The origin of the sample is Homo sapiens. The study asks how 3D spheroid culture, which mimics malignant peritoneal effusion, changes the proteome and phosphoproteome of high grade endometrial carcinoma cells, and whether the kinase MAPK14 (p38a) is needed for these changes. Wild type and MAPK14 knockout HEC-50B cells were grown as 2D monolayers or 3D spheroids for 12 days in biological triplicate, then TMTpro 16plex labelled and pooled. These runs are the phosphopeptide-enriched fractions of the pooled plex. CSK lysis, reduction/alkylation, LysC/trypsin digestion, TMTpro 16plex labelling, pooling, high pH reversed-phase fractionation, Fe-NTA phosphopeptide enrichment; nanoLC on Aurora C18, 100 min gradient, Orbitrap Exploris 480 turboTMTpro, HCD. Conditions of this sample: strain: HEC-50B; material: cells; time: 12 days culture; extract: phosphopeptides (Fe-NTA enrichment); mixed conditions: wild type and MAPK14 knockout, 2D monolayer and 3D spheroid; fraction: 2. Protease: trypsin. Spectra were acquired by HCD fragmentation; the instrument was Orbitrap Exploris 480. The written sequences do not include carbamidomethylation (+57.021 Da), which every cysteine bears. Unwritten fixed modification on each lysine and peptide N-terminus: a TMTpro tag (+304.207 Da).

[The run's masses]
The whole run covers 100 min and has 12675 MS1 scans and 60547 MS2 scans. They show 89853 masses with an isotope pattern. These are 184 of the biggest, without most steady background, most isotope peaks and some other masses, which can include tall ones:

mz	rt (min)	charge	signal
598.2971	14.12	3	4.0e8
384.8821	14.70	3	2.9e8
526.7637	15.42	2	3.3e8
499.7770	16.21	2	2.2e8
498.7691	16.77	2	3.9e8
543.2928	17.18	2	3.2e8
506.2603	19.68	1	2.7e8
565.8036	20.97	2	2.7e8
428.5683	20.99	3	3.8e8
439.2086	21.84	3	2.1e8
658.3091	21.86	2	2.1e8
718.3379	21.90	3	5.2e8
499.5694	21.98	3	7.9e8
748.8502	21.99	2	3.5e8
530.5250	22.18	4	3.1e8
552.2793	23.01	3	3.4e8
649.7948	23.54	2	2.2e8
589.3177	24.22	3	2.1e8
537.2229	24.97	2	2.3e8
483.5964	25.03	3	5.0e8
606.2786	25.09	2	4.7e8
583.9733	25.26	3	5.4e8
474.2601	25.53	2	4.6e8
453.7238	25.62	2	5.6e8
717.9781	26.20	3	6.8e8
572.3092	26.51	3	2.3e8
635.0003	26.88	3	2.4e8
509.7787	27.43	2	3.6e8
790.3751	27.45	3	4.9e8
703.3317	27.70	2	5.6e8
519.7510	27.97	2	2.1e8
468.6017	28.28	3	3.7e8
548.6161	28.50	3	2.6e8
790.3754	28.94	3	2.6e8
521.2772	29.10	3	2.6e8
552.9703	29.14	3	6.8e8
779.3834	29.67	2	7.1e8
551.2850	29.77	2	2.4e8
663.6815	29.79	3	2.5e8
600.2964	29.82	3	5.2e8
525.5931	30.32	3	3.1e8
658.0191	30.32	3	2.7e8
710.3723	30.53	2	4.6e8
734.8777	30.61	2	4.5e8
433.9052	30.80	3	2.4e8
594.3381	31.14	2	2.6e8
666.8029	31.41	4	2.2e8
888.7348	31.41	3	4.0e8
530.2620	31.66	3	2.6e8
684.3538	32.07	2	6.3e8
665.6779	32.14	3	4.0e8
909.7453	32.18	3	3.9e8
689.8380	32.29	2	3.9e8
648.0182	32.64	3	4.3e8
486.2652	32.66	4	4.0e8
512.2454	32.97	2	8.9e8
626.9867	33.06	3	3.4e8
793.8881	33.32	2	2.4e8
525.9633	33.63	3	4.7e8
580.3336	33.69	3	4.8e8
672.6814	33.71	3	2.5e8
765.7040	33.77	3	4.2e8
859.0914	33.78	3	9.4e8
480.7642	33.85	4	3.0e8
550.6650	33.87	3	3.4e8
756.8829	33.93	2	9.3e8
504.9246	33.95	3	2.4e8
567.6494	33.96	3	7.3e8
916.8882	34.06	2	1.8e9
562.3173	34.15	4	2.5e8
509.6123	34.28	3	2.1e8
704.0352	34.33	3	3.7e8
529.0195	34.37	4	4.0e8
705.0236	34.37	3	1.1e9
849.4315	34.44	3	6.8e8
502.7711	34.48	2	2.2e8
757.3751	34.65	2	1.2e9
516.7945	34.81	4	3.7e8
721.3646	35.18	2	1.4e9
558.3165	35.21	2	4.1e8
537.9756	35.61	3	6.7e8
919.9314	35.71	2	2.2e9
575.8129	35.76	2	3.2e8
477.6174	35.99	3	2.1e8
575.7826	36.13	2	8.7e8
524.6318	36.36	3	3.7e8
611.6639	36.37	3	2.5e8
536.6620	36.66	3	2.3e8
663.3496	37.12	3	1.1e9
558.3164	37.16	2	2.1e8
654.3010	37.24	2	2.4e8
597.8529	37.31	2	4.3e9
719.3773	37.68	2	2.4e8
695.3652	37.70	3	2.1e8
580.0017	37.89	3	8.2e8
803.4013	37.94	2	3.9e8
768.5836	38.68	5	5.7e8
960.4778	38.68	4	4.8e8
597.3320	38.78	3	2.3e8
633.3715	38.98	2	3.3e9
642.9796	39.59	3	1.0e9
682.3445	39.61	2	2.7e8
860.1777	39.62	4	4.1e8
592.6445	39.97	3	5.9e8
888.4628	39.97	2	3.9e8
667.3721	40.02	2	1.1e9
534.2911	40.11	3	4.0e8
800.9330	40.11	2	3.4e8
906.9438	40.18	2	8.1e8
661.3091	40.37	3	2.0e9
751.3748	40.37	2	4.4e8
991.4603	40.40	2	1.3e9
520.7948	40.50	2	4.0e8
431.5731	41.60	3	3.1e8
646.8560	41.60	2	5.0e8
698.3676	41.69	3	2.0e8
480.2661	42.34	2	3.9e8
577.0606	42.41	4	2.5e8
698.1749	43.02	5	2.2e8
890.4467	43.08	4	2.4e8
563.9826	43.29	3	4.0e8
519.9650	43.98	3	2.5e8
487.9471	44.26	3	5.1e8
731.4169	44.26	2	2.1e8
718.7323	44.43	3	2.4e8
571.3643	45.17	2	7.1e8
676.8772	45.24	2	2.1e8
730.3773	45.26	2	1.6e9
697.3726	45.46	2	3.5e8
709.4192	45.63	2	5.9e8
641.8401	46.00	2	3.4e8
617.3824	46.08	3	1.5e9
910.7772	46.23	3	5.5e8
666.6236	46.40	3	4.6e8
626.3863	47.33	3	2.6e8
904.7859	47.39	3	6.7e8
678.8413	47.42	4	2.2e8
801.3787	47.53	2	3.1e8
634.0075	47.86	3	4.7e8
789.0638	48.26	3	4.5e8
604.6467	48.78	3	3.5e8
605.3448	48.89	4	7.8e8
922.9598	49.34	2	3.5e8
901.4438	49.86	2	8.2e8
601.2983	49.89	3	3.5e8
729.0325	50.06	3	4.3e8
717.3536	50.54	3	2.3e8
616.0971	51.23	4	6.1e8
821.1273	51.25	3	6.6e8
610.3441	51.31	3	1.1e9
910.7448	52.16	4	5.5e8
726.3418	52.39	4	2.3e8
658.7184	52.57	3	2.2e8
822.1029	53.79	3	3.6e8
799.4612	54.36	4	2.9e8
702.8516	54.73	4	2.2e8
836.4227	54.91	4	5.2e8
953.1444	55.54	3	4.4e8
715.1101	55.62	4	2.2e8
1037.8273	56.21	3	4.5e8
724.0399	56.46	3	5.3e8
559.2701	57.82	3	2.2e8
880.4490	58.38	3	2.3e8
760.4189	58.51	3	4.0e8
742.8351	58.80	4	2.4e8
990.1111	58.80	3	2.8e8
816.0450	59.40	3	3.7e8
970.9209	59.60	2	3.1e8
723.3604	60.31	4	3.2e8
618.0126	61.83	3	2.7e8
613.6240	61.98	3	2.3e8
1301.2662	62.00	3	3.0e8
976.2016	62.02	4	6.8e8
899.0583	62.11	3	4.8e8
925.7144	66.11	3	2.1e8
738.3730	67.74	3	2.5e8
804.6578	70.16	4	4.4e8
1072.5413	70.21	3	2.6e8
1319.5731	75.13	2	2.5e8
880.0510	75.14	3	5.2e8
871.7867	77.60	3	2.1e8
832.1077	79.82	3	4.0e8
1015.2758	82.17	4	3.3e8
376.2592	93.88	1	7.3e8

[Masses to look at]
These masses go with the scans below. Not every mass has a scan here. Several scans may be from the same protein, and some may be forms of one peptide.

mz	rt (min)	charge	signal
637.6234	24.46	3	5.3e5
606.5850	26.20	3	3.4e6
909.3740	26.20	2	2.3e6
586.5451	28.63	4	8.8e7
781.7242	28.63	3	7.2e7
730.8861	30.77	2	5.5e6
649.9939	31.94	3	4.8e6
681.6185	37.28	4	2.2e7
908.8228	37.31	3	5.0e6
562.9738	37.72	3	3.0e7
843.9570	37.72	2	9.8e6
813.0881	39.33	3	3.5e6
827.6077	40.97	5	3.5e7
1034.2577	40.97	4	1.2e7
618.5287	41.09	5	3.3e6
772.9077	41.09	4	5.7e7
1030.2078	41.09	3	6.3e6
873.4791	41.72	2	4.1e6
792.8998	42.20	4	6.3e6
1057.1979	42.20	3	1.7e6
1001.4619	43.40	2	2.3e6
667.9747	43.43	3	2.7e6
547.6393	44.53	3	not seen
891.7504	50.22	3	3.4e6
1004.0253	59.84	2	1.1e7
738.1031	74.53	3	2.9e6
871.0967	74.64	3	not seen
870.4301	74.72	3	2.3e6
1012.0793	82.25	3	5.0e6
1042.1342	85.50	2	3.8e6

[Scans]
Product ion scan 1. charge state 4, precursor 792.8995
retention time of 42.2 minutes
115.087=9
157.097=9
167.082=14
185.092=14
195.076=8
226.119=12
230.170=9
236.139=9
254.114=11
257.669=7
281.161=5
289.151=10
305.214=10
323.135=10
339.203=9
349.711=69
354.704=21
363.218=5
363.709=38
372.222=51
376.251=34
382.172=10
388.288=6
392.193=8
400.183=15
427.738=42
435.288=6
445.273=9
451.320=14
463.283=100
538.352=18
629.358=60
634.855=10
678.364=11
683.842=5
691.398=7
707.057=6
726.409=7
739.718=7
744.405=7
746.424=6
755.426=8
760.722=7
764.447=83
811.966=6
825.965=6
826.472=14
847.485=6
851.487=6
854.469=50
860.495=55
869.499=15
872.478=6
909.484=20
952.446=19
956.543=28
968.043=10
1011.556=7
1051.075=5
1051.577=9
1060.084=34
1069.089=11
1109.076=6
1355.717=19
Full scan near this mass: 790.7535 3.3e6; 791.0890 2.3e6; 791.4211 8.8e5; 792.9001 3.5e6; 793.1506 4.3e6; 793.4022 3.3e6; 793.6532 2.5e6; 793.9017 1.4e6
ID: ASPS[+79.9663]PQPSSQPLQIHRQT[+79.9663]PESK
Confidence in the match: 99%
Protein: Echinoderm microtubule-associated protein-like 4 (EML4, Q9HC35)
Assigned peaks:
- 451.320: y1 +K
- 538.352: y2 +S
- 764.447: y4 +PE
- 683.842: y8 2+
- 909.484: y12 2+
- 1109.076: y16 2+
- 739.718: y16 3+
- 376.251: b1 +A
- 463.283: b2 +S
- 952.446: b6
- 847.485: y5-H3PO4
- 634.855: y8-H3PO4 2+
- 691.398: y9-H3PO4 2+
- 755.426: y10-H3PO4 2+
- 811.966: y11-H3PO4 2+
- 860.495: y12-H3PO4 2+
- 968.043: y14-H3PO4 2+
- 1011.556: y15-H3PO4 2+
- 1060.084: y16-H3PO4 2+
- 445.273: b2-H2O
- 629.358: b4-H3PO4
- 726.409: b5-H3PO4
- 854.469: b6-H3PO4
- 435.288: a2
- 157.097: int SP-CO
- 167.082: int SP-H2O
- 185.092: int SP
- 226.119: int PQ
- 339.203: int QPL
- 400.183: int QPSS
- 305.214: cleaved tag

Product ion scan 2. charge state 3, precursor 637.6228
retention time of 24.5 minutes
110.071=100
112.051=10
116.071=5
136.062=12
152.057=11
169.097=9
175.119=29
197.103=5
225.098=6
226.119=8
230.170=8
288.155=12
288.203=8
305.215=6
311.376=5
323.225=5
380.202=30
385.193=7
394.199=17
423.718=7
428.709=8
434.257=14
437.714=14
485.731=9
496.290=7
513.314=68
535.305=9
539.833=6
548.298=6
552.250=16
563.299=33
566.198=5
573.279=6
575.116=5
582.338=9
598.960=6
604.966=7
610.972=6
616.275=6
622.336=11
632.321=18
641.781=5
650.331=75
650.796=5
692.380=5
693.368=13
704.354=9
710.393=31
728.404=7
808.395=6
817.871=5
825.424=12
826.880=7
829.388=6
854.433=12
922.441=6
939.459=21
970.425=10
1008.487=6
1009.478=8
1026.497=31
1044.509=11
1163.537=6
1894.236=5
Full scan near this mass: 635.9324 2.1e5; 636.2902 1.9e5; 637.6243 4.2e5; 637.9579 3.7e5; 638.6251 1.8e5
ID: EESHSNDQS[+79.9663]PQIR
Confidence in the match: 99%
Protein: Echinoderm microtubule-associated protein-like 4 (EML4, Q9HC35)
Assigned peaks:
- 175.119: y1 +R
- 288.203: y2 +I
- 513.314: y4 +PQ
- 434.257: b1 +E
- 563.299: b2 +E
- 650.331: b3 +S
- 394.199: b4 2+ +H
- 437.714: b5 2+ +S
- 552.250: b7 2+ +ND
- 616.275: b8 2+ +Q
- 496.290: y4-NH3
- 582.338: y5-H3PO4
- 710.393: y6-H3PO4
- 825.424: y7-H3PO4
- 939.459: y8-H3PO4
- 1026.497: y9-H3PO4
- 632.321: b3-H2O
- 385.193: b4-H2O 2+
- 428.709: b5-H2O 2+
- 485.731: b6-H2O 2+
- 650.796: b9-H3PO4 2+
- 535.305: a2
- 622.336: a3
- 604.966: precursor-H3PO4 3+
- 197.103: int SH-CO
- 225.098: int SH
- 226.119: int PQ
- 110.071: imm. H
- 305.215: cleaved tag

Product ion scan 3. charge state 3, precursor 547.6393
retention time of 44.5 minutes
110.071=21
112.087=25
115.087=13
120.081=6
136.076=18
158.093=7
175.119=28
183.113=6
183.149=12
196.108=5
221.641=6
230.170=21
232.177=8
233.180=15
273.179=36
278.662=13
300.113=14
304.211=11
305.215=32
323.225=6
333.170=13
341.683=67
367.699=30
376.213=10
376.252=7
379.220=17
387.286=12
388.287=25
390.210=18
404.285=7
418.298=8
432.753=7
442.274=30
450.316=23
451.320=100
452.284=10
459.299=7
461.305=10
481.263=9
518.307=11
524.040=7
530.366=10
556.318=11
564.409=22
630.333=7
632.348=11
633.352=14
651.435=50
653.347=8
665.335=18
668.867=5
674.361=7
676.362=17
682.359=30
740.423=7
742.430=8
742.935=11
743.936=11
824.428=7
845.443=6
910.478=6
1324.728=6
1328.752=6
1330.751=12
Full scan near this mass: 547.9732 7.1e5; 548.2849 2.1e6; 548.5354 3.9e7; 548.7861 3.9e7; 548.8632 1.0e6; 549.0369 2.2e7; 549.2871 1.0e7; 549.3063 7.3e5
ID: HNGS[+79.9663]PLSIK
Confidence in the match: 99%
Protein: Uridine 5'-monophosphate synthase (UMPS, P11172)
Assigned peaks:
- 451.320: y1 +K
- 564.409: y2 +I
- 651.435: y3 +S
- 442.274: b1 +H
- 221.641: b1 2+
- 556.318: b2 +N
- 278.662: b2 2+
- 682.359: b4-H3PO4
- 341.683: b4-H3PO4 2+
- 390.210: b5-H3PO4 2+
- 110.071: imm. H
- 305.215: cleaved tag

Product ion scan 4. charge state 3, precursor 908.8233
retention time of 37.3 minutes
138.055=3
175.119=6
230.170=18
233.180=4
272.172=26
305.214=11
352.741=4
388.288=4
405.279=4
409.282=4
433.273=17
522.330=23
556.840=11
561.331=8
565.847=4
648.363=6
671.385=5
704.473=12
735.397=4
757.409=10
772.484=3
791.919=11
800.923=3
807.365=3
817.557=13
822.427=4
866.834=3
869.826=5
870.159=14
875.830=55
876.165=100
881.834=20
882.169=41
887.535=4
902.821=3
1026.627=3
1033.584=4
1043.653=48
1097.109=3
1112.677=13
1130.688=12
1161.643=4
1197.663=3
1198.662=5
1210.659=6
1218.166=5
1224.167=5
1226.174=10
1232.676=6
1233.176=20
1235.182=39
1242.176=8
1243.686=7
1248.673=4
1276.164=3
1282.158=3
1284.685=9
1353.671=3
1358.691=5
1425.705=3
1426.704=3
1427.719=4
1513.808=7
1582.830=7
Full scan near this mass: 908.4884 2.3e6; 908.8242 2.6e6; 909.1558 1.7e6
ID: QQSSSSKGDS[+79.9663]PELKPR picked at isotope +1
Confidence in the match: 99%
Protein: Disabled homolog 2-interacting protein (DAB2IP, Q5VWQ8)
Assigned peaks:
- 175.119: y1 +R
- 272.172: y2 +P
- 704.473: y3 +K
- 352.741: y3 2+
- 817.557: y4 +L
- 409.282: y4 2+
- 1043.653: y6 +PE
- 522.330: y6 2+
- 1210.659: y7 +S[+79.9663]
- 433.273: b1 +Q
- 561.331: b2 +Q
- 648.363: b3 +S
- 735.397: b4 +S
- 822.427: b5 +S
- 671.385: b7 2+ +SK
- 1513.808: b9 +GD
- 757.409: b9 2+
- 1026.627: y6-NH3
- 1112.677: y7-H3PO4
- 556.840: y7-H3PO4 2+
- 1097.109: y15-H3PO4 2+
- 1582.830: b10-H3PO4
- 791.919: b10-H3PO4 2+
- 405.279: a1
- 875.830: precursor-H3PO4 3+
- 902.821: precursor-NH3 3+
- 772.484: int PELK
- 305.214: cleaved tag
- 876.165: precursor-H3PO4 3+ 13C

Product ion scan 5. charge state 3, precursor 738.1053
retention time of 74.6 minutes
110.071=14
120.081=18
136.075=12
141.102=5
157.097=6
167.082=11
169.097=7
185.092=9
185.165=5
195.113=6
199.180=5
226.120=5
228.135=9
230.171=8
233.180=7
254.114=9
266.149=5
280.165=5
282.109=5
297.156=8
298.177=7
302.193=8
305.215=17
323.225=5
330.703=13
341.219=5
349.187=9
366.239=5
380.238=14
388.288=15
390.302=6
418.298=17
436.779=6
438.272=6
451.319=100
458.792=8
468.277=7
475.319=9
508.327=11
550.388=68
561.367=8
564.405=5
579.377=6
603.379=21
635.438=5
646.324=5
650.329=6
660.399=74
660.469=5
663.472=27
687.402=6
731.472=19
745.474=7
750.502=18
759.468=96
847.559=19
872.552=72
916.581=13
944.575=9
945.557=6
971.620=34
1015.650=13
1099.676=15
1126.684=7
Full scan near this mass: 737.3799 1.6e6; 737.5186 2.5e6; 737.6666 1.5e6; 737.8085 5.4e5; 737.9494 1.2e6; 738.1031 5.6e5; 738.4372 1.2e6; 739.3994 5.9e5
ID: LGQGVLVQVS[+79.9663]PSLVK
Confidence in the match: 99%
Protein: Exosome complex component RRP4 (EXOSC2, Q13868)
Assigned peaks:
- 451.319: y1 +K
- 550.388: y2 +V
- 663.472: y3 +L
- 750.502: y4 +S
- 847.559: y5 +P
- 418.298: b1 +L
- 475.319: b2 +G
- 603.379: b3 +Q
- 660.399: b4 +G
- 759.468: b5 +V
- 872.552: b6 +L
- 971.620: b7 +V
- 1099.676: b8 +Q
- 916.581: y6-H3PO4
- 458.792: y6-H3PO4 2+
- 1015.650: y7-H3PO4
- 508.327: y7-H3PO4 2+
- 390.302: a1
- 731.472: a5
- 157.097: int GV
- 167.082: int PS-H2O
- 185.092: int PS
- 228.135: int VQ
- 280.165: int PSL-H2O
- 298.177: int PSL
- 341.219: int LVQ
- 305.215: cleaved tag

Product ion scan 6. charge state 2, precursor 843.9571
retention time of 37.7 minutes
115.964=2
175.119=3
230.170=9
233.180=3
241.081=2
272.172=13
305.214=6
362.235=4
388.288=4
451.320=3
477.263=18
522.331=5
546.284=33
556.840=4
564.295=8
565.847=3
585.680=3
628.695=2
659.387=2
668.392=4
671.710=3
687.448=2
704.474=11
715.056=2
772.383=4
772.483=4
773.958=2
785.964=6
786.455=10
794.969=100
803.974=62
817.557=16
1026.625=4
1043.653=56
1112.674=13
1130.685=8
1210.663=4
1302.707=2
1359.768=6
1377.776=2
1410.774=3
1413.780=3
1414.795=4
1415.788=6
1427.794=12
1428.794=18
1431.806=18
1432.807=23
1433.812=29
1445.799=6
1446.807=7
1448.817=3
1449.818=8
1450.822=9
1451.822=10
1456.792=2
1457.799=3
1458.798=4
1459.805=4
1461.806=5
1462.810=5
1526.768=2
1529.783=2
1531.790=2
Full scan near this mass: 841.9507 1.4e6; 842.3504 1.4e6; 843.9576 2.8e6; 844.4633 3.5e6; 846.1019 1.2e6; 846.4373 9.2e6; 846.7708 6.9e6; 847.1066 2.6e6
ID: GDS[+79.9663]PELKPR
Confidence in the match: 99%
Protein: Disabled homolog 2-interacting protein (DAB2IP, Q5VWQ8)
Assigned peaks:
- 175.119: y1 +R
- 272.172: y2 +P
- 704.474: y3 +K
- 817.557: y4 +L
- 1043.653: y6 +PE
- 522.331: y6 2+
- 362.235: b1 +G
- 477.263: b2 +D
- 687.448: y3-NH3
- 1026.625: y6-NH3
- 1112.674: y7-H3PO4
- 556.840: y7-H3PO4 2+
- 546.284: b3-H3PO4
- 772.383: b5-H3PO4
- 659.387: b7-H3PO4 2+
- 794.969: precursor-H3PO4 2+
- 305.214: cleaved tag

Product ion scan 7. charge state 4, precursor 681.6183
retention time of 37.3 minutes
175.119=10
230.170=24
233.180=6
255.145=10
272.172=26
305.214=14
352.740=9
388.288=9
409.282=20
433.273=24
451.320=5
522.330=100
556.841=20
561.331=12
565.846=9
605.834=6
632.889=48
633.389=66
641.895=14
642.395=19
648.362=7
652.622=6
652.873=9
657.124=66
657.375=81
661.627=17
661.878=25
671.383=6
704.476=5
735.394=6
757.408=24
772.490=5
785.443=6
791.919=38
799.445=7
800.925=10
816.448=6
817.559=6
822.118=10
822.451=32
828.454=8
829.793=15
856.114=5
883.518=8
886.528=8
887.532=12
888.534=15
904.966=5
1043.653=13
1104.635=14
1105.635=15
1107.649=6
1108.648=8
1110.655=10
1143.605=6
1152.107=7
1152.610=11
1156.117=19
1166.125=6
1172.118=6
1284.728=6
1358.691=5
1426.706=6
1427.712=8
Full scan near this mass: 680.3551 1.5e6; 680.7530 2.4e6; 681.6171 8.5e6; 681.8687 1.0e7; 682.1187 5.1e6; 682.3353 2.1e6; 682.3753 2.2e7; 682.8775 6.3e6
Relative to scan 6, this peptide measures about 1036.54 Da heavier. Recurring here: scan 6's y1, y2, y3, y4, y6 and y6 2+.
ID: QQSSSSKGDS[+79.9663]PELKPR
Confidence in the match: 99%
Protein: Disabled homolog 2-interacting protein (DAB2IP, Q5VWQ8)
Assigned peaks:
- 175.119: y1 +R
- 272.172: y2 +P
- 704.476: y3 +K
- 352.740: y3 2+
- 817.559: y4 +L
- 409.282: y4 2+
- 1043.653: y6 +PE
- 522.330: y6 2+
- 605.834: y7 2+ +S[+79.9663]
- 433.273: b1 +Q
- 561.331: b2 +Q
- 648.362: b3 +S
- 735.394: b4 +S
- 671.383: b7 2+ +SSK
- 757.408: b9 2+ +GD
- 255.145: y2-NH3
- 556.841: y7-H3PO4 2+
- 1284.728: y9-H3PO4
- 791.919: b10-H3PO4 2+
- 904.966: b12-H3PO4 2+
- 657.124: precursor-H3PO4 4+
- 772.490: int PELK
- 305.214: cleaved tag
- 657.375: precursor-H3PO4 4+ 13C

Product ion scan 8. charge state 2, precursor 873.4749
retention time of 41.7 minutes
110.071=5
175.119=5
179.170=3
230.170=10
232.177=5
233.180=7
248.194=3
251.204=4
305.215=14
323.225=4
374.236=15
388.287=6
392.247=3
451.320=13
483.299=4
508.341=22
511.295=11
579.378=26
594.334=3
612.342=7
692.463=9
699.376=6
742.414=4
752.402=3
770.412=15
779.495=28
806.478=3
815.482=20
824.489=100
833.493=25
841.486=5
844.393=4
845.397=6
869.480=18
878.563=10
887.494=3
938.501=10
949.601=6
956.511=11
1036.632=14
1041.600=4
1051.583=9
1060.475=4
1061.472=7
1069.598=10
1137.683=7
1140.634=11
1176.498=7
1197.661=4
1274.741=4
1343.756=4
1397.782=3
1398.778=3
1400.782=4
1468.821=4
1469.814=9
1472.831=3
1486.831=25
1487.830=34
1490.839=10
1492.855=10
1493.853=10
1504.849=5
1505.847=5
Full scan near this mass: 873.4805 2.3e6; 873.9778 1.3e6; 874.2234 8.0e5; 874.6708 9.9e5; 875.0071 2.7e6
ID: S[+79.9663]HTSAVSIAGK
Confidence in the match: 99%
Protein: Echinoderm microtubule-associated protein-like 4 (EML4, Q9HC35)
Assigned peaks:
- 451.320: y1 +K
- 508.341: y2 +G
- 579.378: y3 +A
- 692.463: y4 +I
- 779.495: y5 +S
- 878.563: y6 +V
- 949.601: y7 +A
- 1036.632: y8 +S
- 1137.683: y9 +T
- 1274.741: y10 +H
- 511.295: b2-H3PO4
- 612.342: b3-H3PO4
- 699.376: b4-H3PO4
- 770.412: b5-H3PO4
- 869.480: b6-H3PO4
- 956.511: b7-H3PO4
- 1069.598: b8-H3PO4
- 1140.634: b9-H3PO4
- 1197.661: b10-H3PO4
- 824.489: precursor-H3PO4 2+
- 110.071: imm. H
- 305.215: cleaved tag

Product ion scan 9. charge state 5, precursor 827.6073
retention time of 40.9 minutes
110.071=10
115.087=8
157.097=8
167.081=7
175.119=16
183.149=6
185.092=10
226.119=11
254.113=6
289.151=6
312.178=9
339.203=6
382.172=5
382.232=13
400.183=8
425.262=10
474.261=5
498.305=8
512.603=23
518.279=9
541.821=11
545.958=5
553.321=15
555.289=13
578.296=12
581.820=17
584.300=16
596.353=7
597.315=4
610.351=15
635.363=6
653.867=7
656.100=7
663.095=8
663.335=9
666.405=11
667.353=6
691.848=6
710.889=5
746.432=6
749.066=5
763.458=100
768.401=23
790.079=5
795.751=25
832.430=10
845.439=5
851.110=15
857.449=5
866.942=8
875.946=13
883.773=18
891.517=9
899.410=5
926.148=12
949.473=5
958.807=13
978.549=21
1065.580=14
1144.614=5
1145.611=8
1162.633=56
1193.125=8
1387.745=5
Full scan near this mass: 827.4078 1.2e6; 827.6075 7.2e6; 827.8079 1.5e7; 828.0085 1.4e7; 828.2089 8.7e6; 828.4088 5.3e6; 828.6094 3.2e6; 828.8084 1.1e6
ID: KEESHSNDQS[+79.9663]PQIRASPS[+79.9663]PQPSSQPLQIHR
Confidence in the match: 50%
Lower-ranked matches: KEESHSNDQSPQIRAS[+79.9663]PS[+79.9663]PQPSSQPLQIHR (prob. 40%); KEESHSNDQS[+79.9663]PQIRAS[+79.9663]PSPQPSSQPLQIHR (prob. 5%)
The peaks do not settle the modification site.
Protein: Echinoderm microtubule-associated protein-like 4 (EML4, Q9HC35)
Assigned peaks for the first candidate:
- 175.119: y1 +R
- 312.178: y2 +H
- 425.262: y3 +I
- 553.321: y4 +Q
- 666.405: y5 +L
- 763.458: y6 +P
- 382.232: y6 2+
- 891.517: y7 +Q
- 978.549: y8 +S
- 1065.580: y9 +S
- 1162.633: y10 +P
- 581.820: y10 2+
- 1387.745: y12 +PQ
- 498.305: b3 2+ +KEE
- 541.821: b4 2+ +S
- 610.351: b5 2+ +H
- 653.867: b6 2+ +S
- 710.889: b7 2+ +N
- 474.261: b7 3+
- 768.401: b8 2+ +D
- 512.603: b8 3+
- 832.430: b9 2+ +Q
- 555.289: b9 3+
- 746.432: y6-NH3
- 1144.614: y10-H2O
- 1145.611: y10-NH3
- 866.942: b10-H3PO4 2+
- 1193.125: b16-H3PO4 2+
- 157.097: int SP-CO
- 167.081: int SP-H2O
- 185.092: int SP
- 226.119: int PQ
- 339.203: int PQI
- 400.183: int QPSS
- 110.071: imm. H

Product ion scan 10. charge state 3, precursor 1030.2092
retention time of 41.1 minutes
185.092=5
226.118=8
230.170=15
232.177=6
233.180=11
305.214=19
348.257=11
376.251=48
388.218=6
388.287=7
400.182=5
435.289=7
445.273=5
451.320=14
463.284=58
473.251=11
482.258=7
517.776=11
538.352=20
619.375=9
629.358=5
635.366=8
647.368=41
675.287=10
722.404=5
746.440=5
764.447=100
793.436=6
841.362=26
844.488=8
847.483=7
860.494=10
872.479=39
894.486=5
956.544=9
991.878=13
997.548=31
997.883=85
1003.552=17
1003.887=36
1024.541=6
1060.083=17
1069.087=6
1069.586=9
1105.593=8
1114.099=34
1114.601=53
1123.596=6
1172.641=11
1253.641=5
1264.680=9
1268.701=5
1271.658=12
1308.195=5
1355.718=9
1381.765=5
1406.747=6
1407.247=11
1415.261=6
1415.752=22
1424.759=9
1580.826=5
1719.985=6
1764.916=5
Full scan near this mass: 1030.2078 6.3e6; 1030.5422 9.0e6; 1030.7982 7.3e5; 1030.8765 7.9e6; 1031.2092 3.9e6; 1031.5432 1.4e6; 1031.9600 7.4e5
Relative to scan 1, the neutral mass is about 79.96 Da lighter. Shared peaks include scan 1's b1, b2, y1, y2 and y4. Moved by the same mass: that scan's b6 to 872.479.
ID: ASPSPQPSSQPLQIHRQT[+79.9663]PESK
Confidence in the match: 99%
Protein: Echinoderm microtubule-associated protein-like 4 (EML4, Q9HC35)
Assigned peaks:
- 451.320: y1 +K
- 538.352: y2 +S
- 764.447: y4 +PE
- 376.251: b1 +A
- 463.284: b2 +S
- 647.368: b4 +PS
- 872.479: b6 +PQ
- 1271.658: b10
- 746.440: y4-H2O
- 847.483: y5-H3PO4
- 1268.701: y8-H3PO4
- 1719.985: y12-H3PO4
- 860.494: y12-H3PO4 2+
- 1060.083: y16-H3PO4 2+
- 1172.641: y18-H3PO4 2+
- 1264.680: y20-H3PO4 2+
- 1308.195: y21-H3PO4 2+
- 445.273: b2-H2O
- 629.358: b4-H2O
- 1253.641: b10-H2O
- 1114.099: b18-H3PO4 2+
- 348.257: a1
- 435.289: a2
- 619.375: a4
- 844.488: a6
- 997.548: precursor-H3PO4 3+
- 1024.541: precursor-NH3 3+
- 185.092: int SP
- 226.118: int PQ
- 400.182: int QPSS
- 305.214: cleaved tag
- 997.883: precursor-H3PO4 3+ 13C
- 1114.601: b18-H3PO4 2+ 13C

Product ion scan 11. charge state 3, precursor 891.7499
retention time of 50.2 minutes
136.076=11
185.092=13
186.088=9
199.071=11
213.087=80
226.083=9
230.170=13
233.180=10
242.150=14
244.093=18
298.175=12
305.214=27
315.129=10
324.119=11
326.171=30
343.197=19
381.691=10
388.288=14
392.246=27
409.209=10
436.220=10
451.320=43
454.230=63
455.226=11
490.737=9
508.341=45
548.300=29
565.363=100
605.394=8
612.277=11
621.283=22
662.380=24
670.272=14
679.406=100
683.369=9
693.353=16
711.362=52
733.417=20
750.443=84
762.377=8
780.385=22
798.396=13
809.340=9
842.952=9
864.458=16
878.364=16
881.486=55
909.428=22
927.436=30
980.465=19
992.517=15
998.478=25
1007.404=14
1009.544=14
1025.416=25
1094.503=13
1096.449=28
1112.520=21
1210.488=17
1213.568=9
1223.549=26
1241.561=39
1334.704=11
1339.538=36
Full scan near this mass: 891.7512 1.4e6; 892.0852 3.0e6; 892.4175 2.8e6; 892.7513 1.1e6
ID: SSS[+79.9663]YSEANEPDLQMANGGK
Confidence in the match: 50%
Lower-ranked matches: SS[+79.9663]SYSEANEPDLQMANGGK (prob. 45%)
The peaks do not settle the modification site.
Protein: Disabled homolog 2-interacting protein (DAB2IP, Q5VWQ8)
Assigned peaks for the first candidate:
- 451.320: y1 +K
- 508.341: y2 +G
- 565.363: y3 +G
- 679.406: y4 +N
- 750.443: y5 +A
- 881.486: y6 +M
- 1009.544: y7 +Q
- 1334.704: y10 +PDL
- 392.246: b1 +S
- 809.340: b4 +SS[+79.9663]Y
- 1025.416: b6 +SE
- 1096.449: b7 +A
- 1210.488: b8 +N
- 1339.538: b9 +E
- 662.380: y4-NH3
- 733.417: y5-NH3
- 864.458: y6-NH3
- 992.517: y7-NH3
- 548.300: b3-H3PO4
- 711.362: b4-H3PO4
- 798.396: b5-H3PO4
- 878.364: b5-H2O
- 927.436: b6-H3PO4
- 1007.404: b6-H2O
- 998.478: b7-H3PO4
- 1112.520: b8-H3PO4
- 1241.561: b9-H3PO4
- 185.092: int PD-CO
- 186.088: int AN
- 213.087: int PD
- 226.083: int NE-H2O
- 242.150: int LQ
- 244.093: int NE
- 315.129: int EAN
- 326.171: int PDL
- 454.230: int PDLQ
- 136.076: imm. Y
- 305.214: cleaved tag

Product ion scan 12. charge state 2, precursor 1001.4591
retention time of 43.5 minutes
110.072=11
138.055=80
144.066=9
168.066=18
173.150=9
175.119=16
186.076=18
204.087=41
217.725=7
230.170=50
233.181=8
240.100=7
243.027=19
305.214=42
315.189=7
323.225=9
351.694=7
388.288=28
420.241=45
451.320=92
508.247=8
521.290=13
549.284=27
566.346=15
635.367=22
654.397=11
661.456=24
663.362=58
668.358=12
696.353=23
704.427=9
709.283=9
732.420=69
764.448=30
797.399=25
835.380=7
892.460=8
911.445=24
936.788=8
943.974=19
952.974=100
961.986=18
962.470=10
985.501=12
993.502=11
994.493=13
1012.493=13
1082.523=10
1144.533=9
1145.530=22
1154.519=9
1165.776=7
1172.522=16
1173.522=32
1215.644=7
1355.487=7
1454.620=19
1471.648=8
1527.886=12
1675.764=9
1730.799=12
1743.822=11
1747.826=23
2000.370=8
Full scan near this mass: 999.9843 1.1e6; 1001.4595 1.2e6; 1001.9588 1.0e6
ID: DEFTNTCPS[+79.9663]DK
Confidence in the match: 99%
Protein: Chloride intracellular channel protein 4 (CLIC4, Q9Y696)
Assigned peaks:
- 451.320: y1 +K
- 566.346: y2 +D
- 420.241: b1 +D
- 549.284: b2 +E
- 696.353: b3 +F
- 797.399: b4 +T
- 911.445: b5 +N
- 1012.493: b6 +T
- 1172.522: b7 +C
- 635.367: y3-H3PO4
- 732.420: y4-H3PO4
- 892.460: y5-H3PO4
- 993.502: y6-H3PO4
- 1154.519: b7-H2O
- 521.290: a2
- 668.358: a3
- 1144.533: a7
- 305.214: cleaved tag

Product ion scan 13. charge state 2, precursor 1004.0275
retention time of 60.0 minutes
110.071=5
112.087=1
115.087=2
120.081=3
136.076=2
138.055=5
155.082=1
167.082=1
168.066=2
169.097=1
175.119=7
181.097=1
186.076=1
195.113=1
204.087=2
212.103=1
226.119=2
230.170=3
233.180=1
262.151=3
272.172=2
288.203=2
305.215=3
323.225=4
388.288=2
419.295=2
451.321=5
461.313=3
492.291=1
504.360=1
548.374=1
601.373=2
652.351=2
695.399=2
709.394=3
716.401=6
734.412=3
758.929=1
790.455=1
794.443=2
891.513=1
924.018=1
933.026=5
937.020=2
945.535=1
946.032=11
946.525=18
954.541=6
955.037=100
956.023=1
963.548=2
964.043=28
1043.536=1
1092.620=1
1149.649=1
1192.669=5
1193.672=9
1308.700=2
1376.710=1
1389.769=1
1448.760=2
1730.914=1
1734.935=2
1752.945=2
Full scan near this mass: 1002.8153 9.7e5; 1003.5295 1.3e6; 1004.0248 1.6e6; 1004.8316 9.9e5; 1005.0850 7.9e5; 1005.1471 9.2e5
ID: RAS[+79.9663]DTSLTQGIVAFR picked at isotope +1
Confidence in the match: 85%
Protein: Serine/threonine-protein kinase SIK2 (SIK2, Q9H0K1)
Assigned peaks:
- 175.119: y1 +R
- 492.291: y4 +VAF
- 790.455: y7 +QGI
- 891.513: y8 +T
- 1192.669: y11 +TSL
- 461.313: b1 +R
- 1376.710: y13-H3PO4
- 601.373: b3-H3PO4
- 716.401: b4-H3PO4
- 652.351: b10-H3PO4 2+
- 504.360: a2
- 954.541: precursor-H3PO4 2+
- 112.087: imm. R-NH3
- 120.081: imm. F
- 305.215: cleaved tag
- 955.037: precursor-H3PO4 2+ 13C
- 1193.672: y11 13C

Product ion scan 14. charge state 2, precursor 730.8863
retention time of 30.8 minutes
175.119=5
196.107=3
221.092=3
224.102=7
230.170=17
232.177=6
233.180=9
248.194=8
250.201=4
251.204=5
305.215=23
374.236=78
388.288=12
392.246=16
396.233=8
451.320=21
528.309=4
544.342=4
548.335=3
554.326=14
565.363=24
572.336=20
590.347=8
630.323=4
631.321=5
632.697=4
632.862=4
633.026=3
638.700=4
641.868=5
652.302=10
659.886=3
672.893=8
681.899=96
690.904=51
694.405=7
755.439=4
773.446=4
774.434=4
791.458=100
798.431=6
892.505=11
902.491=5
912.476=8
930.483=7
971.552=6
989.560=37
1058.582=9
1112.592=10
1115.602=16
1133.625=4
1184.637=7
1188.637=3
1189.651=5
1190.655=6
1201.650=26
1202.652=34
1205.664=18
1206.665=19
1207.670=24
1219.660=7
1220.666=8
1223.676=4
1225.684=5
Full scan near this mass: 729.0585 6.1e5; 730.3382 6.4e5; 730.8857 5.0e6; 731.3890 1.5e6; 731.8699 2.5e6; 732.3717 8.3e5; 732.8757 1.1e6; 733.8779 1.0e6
ID: S[+79.9663]PTPENK
Confidence in the match: 99%
Protein: Disabled homolog 2-interacting protein (DAB2IP, Q5VWQ8)
Assigned peaks:
- 451.320: y1 +K
- 565.363: y2 +N
- 694.405: y3 +E
- 791.458: y4 +P
- 396.233: y4 2+
- 892.505: y5 +T
- 989.560: y6 +P
- 548.335: y2-NH3
- 773.446: y4-H2O
- 774.434: y4-NH3
- 971.552: y6-H2O
- 572.336: b3-H3PO4
- 652.302: b3-H2O
- 798.431: b5-H3PO4
- 912.476: b6-H3PO4
- 681.899: precursor-H3PO4 2+
- 305.215: cleaved tag

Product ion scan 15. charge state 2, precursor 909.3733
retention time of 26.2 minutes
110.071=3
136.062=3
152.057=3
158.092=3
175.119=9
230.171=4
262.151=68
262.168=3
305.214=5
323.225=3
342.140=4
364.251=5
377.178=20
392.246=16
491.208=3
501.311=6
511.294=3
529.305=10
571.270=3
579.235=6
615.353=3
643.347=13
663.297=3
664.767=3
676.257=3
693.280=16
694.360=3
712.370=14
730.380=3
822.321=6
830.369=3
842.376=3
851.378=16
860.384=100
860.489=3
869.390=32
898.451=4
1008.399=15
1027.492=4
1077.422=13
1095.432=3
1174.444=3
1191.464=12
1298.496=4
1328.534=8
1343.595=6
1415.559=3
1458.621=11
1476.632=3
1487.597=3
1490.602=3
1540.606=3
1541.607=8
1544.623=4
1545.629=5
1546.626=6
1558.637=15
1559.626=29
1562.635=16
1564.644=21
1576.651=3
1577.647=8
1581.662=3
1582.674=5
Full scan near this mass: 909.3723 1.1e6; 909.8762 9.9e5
ID: SHNS[+79.9663]WENSDDSR
Confidence in the match: 99%
Protein: Echinoderm microtubule-associated protein-like 4 (EML4, Q9HC35)
Assigned peaks:
- 175.119: y1 +R
- 262.151: y2 +S
- 377.178: y3 +D
- 579.235: y5 +SD
- 693.280: y6 +N
- 822.321: y7 +E
- 1008.399: y8 +W
- 392.246: b1 +S
- 529.305: b2 +H
- 643.347: b3 +N
- 158.092: y1-NH3
- 676.257: y6-NH3
- 1077.422: y9-H3PO4
- 1191.464: y10-H3PO4
- 1328.534: y11-H3PO4
- 664.767: y11-H3PO4 2+
- 511.294: b2-H2O
- 712.370: b4-H3PO4
- 898.451: b5-H3PO4
- 1027.492: b6-H3PO4
- 571.270: b7-H3PO4 2+
- 1343.595: b9-H3PO4
- 1458.621: b10-H3PO4
- 364.251: a1
- 501.311: a2
- 615.353: a3
- 860.384: precursor-H3PO4 2+
- 110.071: imm. H
- 305.214: cleaved tag

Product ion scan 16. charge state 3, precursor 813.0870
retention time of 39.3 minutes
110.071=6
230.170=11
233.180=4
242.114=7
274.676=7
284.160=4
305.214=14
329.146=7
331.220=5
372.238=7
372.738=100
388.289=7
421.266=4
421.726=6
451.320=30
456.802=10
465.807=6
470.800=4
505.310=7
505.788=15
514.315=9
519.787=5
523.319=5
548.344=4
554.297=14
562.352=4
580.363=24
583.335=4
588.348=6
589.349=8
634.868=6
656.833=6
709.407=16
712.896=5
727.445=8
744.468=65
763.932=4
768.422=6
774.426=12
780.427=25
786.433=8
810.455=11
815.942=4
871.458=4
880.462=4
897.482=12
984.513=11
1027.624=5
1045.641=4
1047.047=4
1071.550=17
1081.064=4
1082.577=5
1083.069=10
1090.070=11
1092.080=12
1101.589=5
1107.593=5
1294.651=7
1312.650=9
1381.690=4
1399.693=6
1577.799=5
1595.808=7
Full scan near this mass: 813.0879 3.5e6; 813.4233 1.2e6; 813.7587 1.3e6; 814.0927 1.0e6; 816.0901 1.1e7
ID: no confident match

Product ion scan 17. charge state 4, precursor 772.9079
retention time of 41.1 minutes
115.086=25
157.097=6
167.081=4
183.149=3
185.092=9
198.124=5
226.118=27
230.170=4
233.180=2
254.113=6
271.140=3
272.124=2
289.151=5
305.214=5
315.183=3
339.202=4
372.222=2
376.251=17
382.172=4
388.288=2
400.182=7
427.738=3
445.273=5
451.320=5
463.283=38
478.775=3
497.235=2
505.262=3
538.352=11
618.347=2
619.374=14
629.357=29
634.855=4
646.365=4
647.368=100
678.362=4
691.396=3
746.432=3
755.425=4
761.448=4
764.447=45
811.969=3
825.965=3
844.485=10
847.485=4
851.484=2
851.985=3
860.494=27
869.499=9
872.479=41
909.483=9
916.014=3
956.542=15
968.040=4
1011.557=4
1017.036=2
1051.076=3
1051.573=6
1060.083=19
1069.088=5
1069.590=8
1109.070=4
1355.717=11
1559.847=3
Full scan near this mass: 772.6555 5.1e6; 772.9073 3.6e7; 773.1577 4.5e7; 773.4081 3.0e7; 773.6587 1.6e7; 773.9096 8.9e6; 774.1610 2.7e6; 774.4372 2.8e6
The same neutral mass as scan 10, in a different charge state and at about the same time. The peaks in common include scan 10's b1, b2, b4, b6, y1, y2 and y4.
ID: ASPSPQPSSQPLQIHRQT[+79.9663]PESK
Confidence in the match: 99%
Protein: Echinoderm microtubule-associated protein-like 4 (EML4, Q9HC35)
Assigned peaks:
- 451.320: y1 +K
- 538.352: y2 +S
- 764.447: y4 +PE
- 909.483: y12 2+
- 1017.036: y14 2+ +SQ
- 1109.070: y16 2+ +PS
- 376.251: b1 +A
- 463.283: b2 +S
- 647.368: b4 +PS
- 872.479: b6 +PQ
- 746.432: y4-H2O
- 847.485: y5-H3PO4
- 634.855: y8-H3PO4 2+
- 691.396: y9-H3PO4 2+
- 755.425: y10-H3PO4 2+
- 811.969: y11-H3PO4 2+
- 860.494: y12-H3PO4 2+
- 968.040: y14-H3PO4 2+
- 1011.557: y15-H3PO4 2+
- 1060.083: y16-H3PO4 2+
- 445.273: b2-H2O
- 629.357: b4-H2O
- 619.374: a4
- 844.485: a6
- 157.097: int SP-CO
- 167.081: int SP-H2O
- 185.092: int SP
- 198.124: int PQ-CO
- 226.118: int PQ
- 254.113: int SPS-H2O
- 272.124: int SPS
- 339.202: int QPL
- 400.182: int QPSS
- 497.235: int PQPSS
- 305.214: cleaved tag

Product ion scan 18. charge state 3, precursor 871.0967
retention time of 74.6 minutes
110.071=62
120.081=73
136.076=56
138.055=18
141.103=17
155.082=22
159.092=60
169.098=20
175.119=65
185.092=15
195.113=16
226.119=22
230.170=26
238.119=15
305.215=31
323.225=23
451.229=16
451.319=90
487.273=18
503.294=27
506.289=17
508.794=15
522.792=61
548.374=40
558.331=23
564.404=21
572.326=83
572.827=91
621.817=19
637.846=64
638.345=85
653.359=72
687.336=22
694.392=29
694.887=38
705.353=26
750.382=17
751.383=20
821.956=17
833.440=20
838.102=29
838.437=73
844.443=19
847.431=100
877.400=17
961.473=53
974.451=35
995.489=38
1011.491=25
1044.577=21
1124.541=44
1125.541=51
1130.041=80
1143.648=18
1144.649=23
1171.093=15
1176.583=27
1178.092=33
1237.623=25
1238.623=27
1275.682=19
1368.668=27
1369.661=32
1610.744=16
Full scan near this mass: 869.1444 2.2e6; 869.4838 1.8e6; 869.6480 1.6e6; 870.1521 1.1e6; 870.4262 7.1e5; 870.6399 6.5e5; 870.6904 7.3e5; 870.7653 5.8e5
ID: SRENLS[+79.9663]AVMLYNPGLEFER picked at isotope +2
Confidence in the match: 95%
Protein: Kinesin-like protein KIF16B (KIF16B, Q96L93)
Assigned peaks:
- 175.119: y1 +R
- 451.229: y3 +FE
- 226.119: y3 2+
- 750.382: y6 +GLE
- 847.431: y7 +P
- 961.473: y8 +N
- 1124.541: y9 +Y
- 1237.623: y10 +L
- 1368.668: y11 +M
- 487.273: b6-H3PO4 2+
- 1044.577: b7-H3PO4
- 1125.541: b7-NH3
- 522.792: b7-H3PO4 2+
- 1143.648: b8-H3PO4
- 572.326: b8-H3PO4 2+
- 637.846: b9-H3PO4 2+
- 694.392: b10-H3PO4 2+
- 120.081: imm. F
- 136.076: imm. Y
- 305.215: cleaved tag
- 572.827: b8-H3PO4 2+ 13C
- 638.345: b9-H3PO4 2+ 13C
- 694.887: b10-H3PO4 2+ 13C
- 751.383: y6 13C
- 1144.649: b8-H3PO4 13C
- 1238.623: y10 13C
- 1369.661: y11 13C

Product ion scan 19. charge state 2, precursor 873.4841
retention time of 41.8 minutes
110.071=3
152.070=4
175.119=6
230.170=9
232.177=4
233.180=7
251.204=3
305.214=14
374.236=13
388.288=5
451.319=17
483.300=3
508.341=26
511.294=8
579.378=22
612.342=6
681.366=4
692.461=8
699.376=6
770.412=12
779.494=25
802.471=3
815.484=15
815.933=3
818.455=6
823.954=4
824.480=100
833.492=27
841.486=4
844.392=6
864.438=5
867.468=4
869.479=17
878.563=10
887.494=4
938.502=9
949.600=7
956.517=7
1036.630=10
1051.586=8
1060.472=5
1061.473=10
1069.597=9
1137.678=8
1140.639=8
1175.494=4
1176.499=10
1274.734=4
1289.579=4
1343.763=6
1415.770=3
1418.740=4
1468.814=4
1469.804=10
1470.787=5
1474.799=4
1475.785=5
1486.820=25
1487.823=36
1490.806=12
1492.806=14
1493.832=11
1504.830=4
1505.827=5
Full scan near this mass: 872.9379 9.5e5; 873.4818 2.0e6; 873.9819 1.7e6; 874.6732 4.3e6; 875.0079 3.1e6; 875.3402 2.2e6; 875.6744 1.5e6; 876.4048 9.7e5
Same precursor as scan 8 and at about the same time. Recurring here: that scan's y3, y4, y5, y6, y7, y8, y9 and y10.
ID: S[+79.9663]HTSAVSIAGK
Confidence in the match: 90%
Protein: Echinoderm microtubule-associated protein-like 4 (EML4, Q9HC35)
Assigned peaks:
- 451.319: y1 +K
- 508.341: y2 +G
- 579.378: y3 +A
- 692.461: y4 +I
- 779.494: y5 +S
- 878.563: y6 +V
- 949.600: y7 +A
- 1036.630: y8 +S
- 1137.678: y9 +T
- 1274.734: y10 +H
- 511.294: b2-H3PO4
- 612.342: b3-H3PO4
- 699.376: b4-H3PO4
- 770.412: b5-H3PO4
- 869.479: b6-H3PO4
- 956.517: b7-H3PO4
- 1069.597: b8-H3PO4
- 1140.639: b9-H3PO4
- 824.480: precursor-H3PO4 2+
- 110.071: imm. H
- 305.214: cleaved tag

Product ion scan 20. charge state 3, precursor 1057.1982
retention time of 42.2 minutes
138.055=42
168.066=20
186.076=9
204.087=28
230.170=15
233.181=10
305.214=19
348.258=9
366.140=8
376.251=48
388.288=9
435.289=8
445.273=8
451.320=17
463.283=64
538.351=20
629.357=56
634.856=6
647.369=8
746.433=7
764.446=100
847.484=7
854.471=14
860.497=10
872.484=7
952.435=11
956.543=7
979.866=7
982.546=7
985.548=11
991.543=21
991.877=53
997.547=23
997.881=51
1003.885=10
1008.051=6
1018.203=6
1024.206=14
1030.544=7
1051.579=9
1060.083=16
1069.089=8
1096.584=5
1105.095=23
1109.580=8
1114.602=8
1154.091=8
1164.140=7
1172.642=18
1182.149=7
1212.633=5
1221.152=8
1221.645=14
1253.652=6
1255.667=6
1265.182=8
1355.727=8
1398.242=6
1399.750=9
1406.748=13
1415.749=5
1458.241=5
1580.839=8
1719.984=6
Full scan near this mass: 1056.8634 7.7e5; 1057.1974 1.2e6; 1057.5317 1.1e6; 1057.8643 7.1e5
ID: ASPS[+79.9663]PQPSSQPLQIHRQT[+79.9663]PESK picked at isotope +1
Confidence in the match: 90%
Protein: Echinoderm microtubule-associated protein-like 4 (EML4, Q9HC35)
Assigned peaks:
- 451.320: y1 +K
- 538.351: y2 +S
- 764.446: y4 +PE
- 376.251: b1 +A
- 463.283: b2 +S
- 952.435: b6
- 746.433: y4-H2O
- 847.484: y5-H3PO4
- 634.856: y8-H3PO4 2+
- 1719.984: y12-H3PO4
- 860.497: y12-H3PO4 2+
- 1060.083: y16-H3PO4 2+
- 1172.642: y18-H3PO4 2+
- 1212.633: y18-H2O 2+
- 445.273: b2-H2O
- 629.357: b4-H3PO4
- 854.471: b6-H3PO4
- 1253.652: b10-H3PO4
- 1154.091: b18-H3PO4 2+
- 348.258: a1
- 435.289: a2
- 1024.206: precursor-H3PO4 3+
- 305.214: cleaved tag

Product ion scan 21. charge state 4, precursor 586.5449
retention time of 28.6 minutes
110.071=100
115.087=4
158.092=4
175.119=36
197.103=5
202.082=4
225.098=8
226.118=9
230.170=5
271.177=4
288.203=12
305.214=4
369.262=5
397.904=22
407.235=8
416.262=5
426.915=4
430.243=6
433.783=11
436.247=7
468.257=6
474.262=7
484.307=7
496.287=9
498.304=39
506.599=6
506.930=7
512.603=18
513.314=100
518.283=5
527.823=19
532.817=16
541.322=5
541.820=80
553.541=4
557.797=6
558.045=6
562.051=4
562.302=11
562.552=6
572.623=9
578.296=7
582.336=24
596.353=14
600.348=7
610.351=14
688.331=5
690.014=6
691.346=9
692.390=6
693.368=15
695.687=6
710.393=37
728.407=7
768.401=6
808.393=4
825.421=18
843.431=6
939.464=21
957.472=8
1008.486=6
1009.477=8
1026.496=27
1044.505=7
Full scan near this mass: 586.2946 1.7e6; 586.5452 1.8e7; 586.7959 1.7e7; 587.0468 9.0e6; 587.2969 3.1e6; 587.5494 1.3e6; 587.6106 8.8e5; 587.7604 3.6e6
Compared with scan 2, this peptide measures about 432.30 Da heavier. Shared peaks include that scan's y1, y2 and y4. Moved by the same mass, divided by the ion's charge: that scan's b4 2+ to 610.351 (b5 2+ here), b7 2+ to 768.401 (b8 2+ here).
ID: KEESHSNDQS[+79.9663]PQIR
Confidence in the match: 95%
Protein: Echinoderm microtubule-associated protein-like 4 (EML4, Q9HC35)
Assigned peaks:
- 175.119: y1 +R
- 288.203: y2 +I
- 416.262: y3 +Q
- 513.314: y4 +P
- 369.262: b1 2+ +K
- 433.783: b2 2+ +E
- 498.304: b3 2+ +E
- 541.820: b4 2+ +S
- 610.351: b5 2+ +H
- 407.235: b5 3+
- 436.247: b6 3+ +S
- 474.262: b7 3+ +N
- 768.401: b8 2+ +D
- 512.603: b8 3+
- 158.092: y1-NH3
- 271.177: y2-NH3
- 496.287: y4-NH3
- 582.336: y5-H3PO4
- 710.393: y6-H3PO4
- 825.421: y7-H3PO4
- 939.464: y8-H3PO4
- 1026.496: y9-H3PO4
- 532.817: b4-H2O 2+
- 562.051: precursor-H3PO4 4+
- 197.103: int SH-CO
- 202.082: int SN
- 225.098: int SH
- 226.118: int PQ
- 110.071: imm. H
- 305.214: cleaved tag
- 562.302: precursor-H3PO4 4+ 13C
- 562.552: precursor-H3PO4 4+ 13C2

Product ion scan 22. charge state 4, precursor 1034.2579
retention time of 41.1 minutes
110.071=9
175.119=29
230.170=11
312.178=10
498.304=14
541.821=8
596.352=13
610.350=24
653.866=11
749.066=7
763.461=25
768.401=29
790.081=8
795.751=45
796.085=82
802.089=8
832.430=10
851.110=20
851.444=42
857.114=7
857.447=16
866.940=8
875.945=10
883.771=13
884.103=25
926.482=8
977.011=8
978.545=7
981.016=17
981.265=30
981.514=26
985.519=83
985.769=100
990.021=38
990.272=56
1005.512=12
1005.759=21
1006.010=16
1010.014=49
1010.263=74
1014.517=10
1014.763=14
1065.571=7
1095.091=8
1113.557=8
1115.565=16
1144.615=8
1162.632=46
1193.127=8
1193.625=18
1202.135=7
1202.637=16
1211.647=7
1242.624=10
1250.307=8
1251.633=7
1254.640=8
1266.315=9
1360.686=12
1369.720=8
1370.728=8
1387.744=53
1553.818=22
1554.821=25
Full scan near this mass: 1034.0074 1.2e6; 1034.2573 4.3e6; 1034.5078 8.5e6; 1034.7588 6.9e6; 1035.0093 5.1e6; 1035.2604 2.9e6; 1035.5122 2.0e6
Relative to scan 21, the neutral mass is about 1790.85 Da heavier. Shared peaks include that scan's b3 2+, b4 2+, b5 2+, b8 2+ and y1.
ID: KEESHSNDQSPQIRAS[+79.9663]PS[+79.9663]PQPSSQPLQIHR
Confidence in the match: 55%
Lower-ranked matches: KEESHSNDQS[+79.9663]PQIRASPS[+79.9663]PQPSSQPLQIHR (prob. 45%)
The peaks do not settle the modification site.
Protein: Echinoderm microtubule-associated protein-like 4 (EML4, Q9HC35)
Assigned peaks for the first candidate:
- 175.119: y1 +R
- 312.178: y2 +H
- 763.461: y6
- 978.545: y8 +SQ
- 1065.571: y9 +S
- 1162.632: y10 +P
- 1387.744: y12 +PQ
- 498.304: b3 2+ +KEE
- 541.821: b4 2+ +S
- 610.350: b5 2+ +H
- 653.866: b6 2+ +S
- 768.401: b8 2+ +ND
- 832.430: b9 2+ +Q
- 875.945: b10 2+ +S
- 749.066: b14 3+
- 1144.615: y10-H2O
- 1370.728: y12-NH3
- 1553.818: y14-H3PO4
- 866.940: b10-H2O 2+
- 1193.127: b16-H3PO4 2+
- 110.071: imm. H
- 1193.625: b16-H3PO4 2+ 13C
- 1554.821: y14-H3PO4 13C

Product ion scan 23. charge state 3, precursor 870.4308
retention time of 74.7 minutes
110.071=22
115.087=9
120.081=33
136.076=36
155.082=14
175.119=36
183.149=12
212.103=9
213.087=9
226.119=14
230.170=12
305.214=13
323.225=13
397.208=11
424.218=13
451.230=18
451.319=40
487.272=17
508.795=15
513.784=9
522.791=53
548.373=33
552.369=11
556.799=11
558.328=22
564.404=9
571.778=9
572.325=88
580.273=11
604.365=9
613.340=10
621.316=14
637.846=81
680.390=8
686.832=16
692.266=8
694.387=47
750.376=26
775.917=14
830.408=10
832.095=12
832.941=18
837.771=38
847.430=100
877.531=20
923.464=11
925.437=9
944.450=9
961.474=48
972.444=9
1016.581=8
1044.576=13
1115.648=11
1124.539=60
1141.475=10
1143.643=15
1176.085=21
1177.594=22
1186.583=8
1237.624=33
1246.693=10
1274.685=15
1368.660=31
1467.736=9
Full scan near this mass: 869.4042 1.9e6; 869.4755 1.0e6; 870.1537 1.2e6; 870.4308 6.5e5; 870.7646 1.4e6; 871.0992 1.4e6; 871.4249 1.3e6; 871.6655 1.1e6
ID: SRENLS[+79.9663]AVMLYNPGLEFER
Confidence in the match: 80%
Lower-ranked matches: S[+79.9663]RENLSAVMLYNPGLEFER (prob. 20%)
The peaks do not settle the modification site.
Protein: Kinesin-like protein KIF16B (KIF16B, Q96L93)
Assigned peaks for the first candidate:
- 175.119: y1 +R
- 451.230: y3 +FE
- 226.119: y3 2+
- 580.273: y4 +E
- 750.376: y6 +GL
- 847.430: y7 +P
- 424.218: y7 2+
- 961.474: y8 +N
- 1124.539: y9 +Y
- 1237.624: y10 +L
- 1368.660: y11 +M
- 1467.736: y12 +V
- 571.778: b7 2+
- 621.316: b8 2+ +V
- 686.832: b9 2+ +M
- 830.408: y7-NH3
- 944.450: y8-NH3
- 487.272: b6-H3PO4 2+
- 1044.576: b7-H3PO4
- 522.791: b7-H3PO4 2+
- 1143.643: b8-H3PO4
- 572.325: b8-H3PO4 2+
- 1274.685: b9-H3PO4
- 637.846: b9-H3PO4 2+
- 694.387: b10-H3PO4 2+
- 775.917: b11-H3PO4 2+
- 832.941: b12-H3PO4 2+
- 837.771: precursor-H3PO4 3+
- 155.082: int PG
- 212.103: int NP
- 397.208: int PGLE
- 120.081: imm. F
- 136.076: imm. Y
- 305.214: cleaved tag

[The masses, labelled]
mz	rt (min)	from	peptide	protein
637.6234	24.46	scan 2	EESHSNDQS[+79.9663]PQIR	EML4
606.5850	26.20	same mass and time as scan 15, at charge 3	SHNS[+79.9663]WENSDDSR	EML4
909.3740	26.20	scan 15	SHNS[+79.9663]WENSDDSR	EML4
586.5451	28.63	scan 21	KEESHSNDQS[+79.9663]PQIR	EML4
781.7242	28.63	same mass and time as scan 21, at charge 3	KEESHSNDQS[+79.9663]PQIR	EML4
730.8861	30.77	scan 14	S[+79.9663]PTPENK	DAB2IP
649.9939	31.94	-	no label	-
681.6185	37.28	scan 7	QQSSSSKGDS[+79.9663]PELKPR	DAB2IP
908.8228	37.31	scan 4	QQSSSSKGDS[+79.9663]PELKPR picked at isotope +1	DAB2IP
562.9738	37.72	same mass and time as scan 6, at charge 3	GDS[+79.9663]PELKPR	DAB2IP
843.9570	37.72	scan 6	GDS[+79.9663]PELKPR	DAB2IP
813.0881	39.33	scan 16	no label	-
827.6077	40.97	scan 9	KEESHSNDQS[+79.9663]PQIRASPS[+79.9663]PQPSSQPLQIHR (site uncertain)	EML4
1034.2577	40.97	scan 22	KEESHSNDQSPQIRAS[+79.9663]PS[+79.9663]PQPSSQPLQIHR (site uncertain)	EML4
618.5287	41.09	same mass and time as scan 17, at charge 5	ASPSPQPSSQPLQIHRQT[+79.9663]PESK	EML4
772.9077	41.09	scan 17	ASPSPQPSSQPLQIHRQT[+79.9663]PESK	EML4
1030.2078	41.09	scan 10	ASPSPQPSSQPLQIHRQT[+79.9663]PESK	EML4
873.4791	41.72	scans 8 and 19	S[+79.9663]HTSAVSIAGK	EML4
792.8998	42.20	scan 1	ASPS[+79.9663]PQPSSQPLQIHRQT[+79.9663]PESK	EML4
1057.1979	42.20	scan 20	ASPS[+79.9663]PQPSSQPLQIHRQT[+79.9663]PESK picked at isotope +1	EML4
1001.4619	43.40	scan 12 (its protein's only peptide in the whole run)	DEFTNTCPS[+79.9663]DK	CLIC4 (rests on one peptide)
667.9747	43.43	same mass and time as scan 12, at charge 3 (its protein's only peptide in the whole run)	DEFTNTCPS[+79.9663]DK	CLIC4 (rests on one peptide)
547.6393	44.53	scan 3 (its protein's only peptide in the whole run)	HNGS[+79.9663]PLSIK	UMPS (rests on one peptide)
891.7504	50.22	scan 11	SSS[+79.9663]YSEANEPDLQMANGGK (site uncertain)	DAB2IP
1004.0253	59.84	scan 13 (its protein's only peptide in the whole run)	RAS[+79.9663]DTSLTQGIVAFR picked at isotope +1	SIK2 (rests on one peptide)
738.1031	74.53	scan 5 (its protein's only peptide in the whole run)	LGQGVLVQVS[+79.9663]PSLVK	EXOSC2 (rests on one peptide)
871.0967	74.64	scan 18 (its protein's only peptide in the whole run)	SRENLS[+79.9663]AVMLYNPGLEFER picked at isotope +2	KIF16B (rests on one peptide)
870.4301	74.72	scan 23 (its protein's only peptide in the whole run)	SRENLS[+79.9663]AVMLYNPGLEFER (site uncertain)	KIF16B (rests on one peptide)
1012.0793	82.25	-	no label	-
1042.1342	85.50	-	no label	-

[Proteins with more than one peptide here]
- Scans 1, 2, 8, 9, 10, 15, 17, 19, 20, 21 and 22: 6 peptides of Echinoderm microtubule-associated protein-like 4 (EML4, Q9HC35). These scans cover residues 94-104, 129-164 and 181-192 of its 981 residues.
- Scans 4, 6, 7, 11 and 14: 4 peptides of Disabled homolog 2-interacting protein (DAB2IP, Q5VWQ8). These scans cover residues 702-708, 726-744 and 969-984 of its 1189 residues.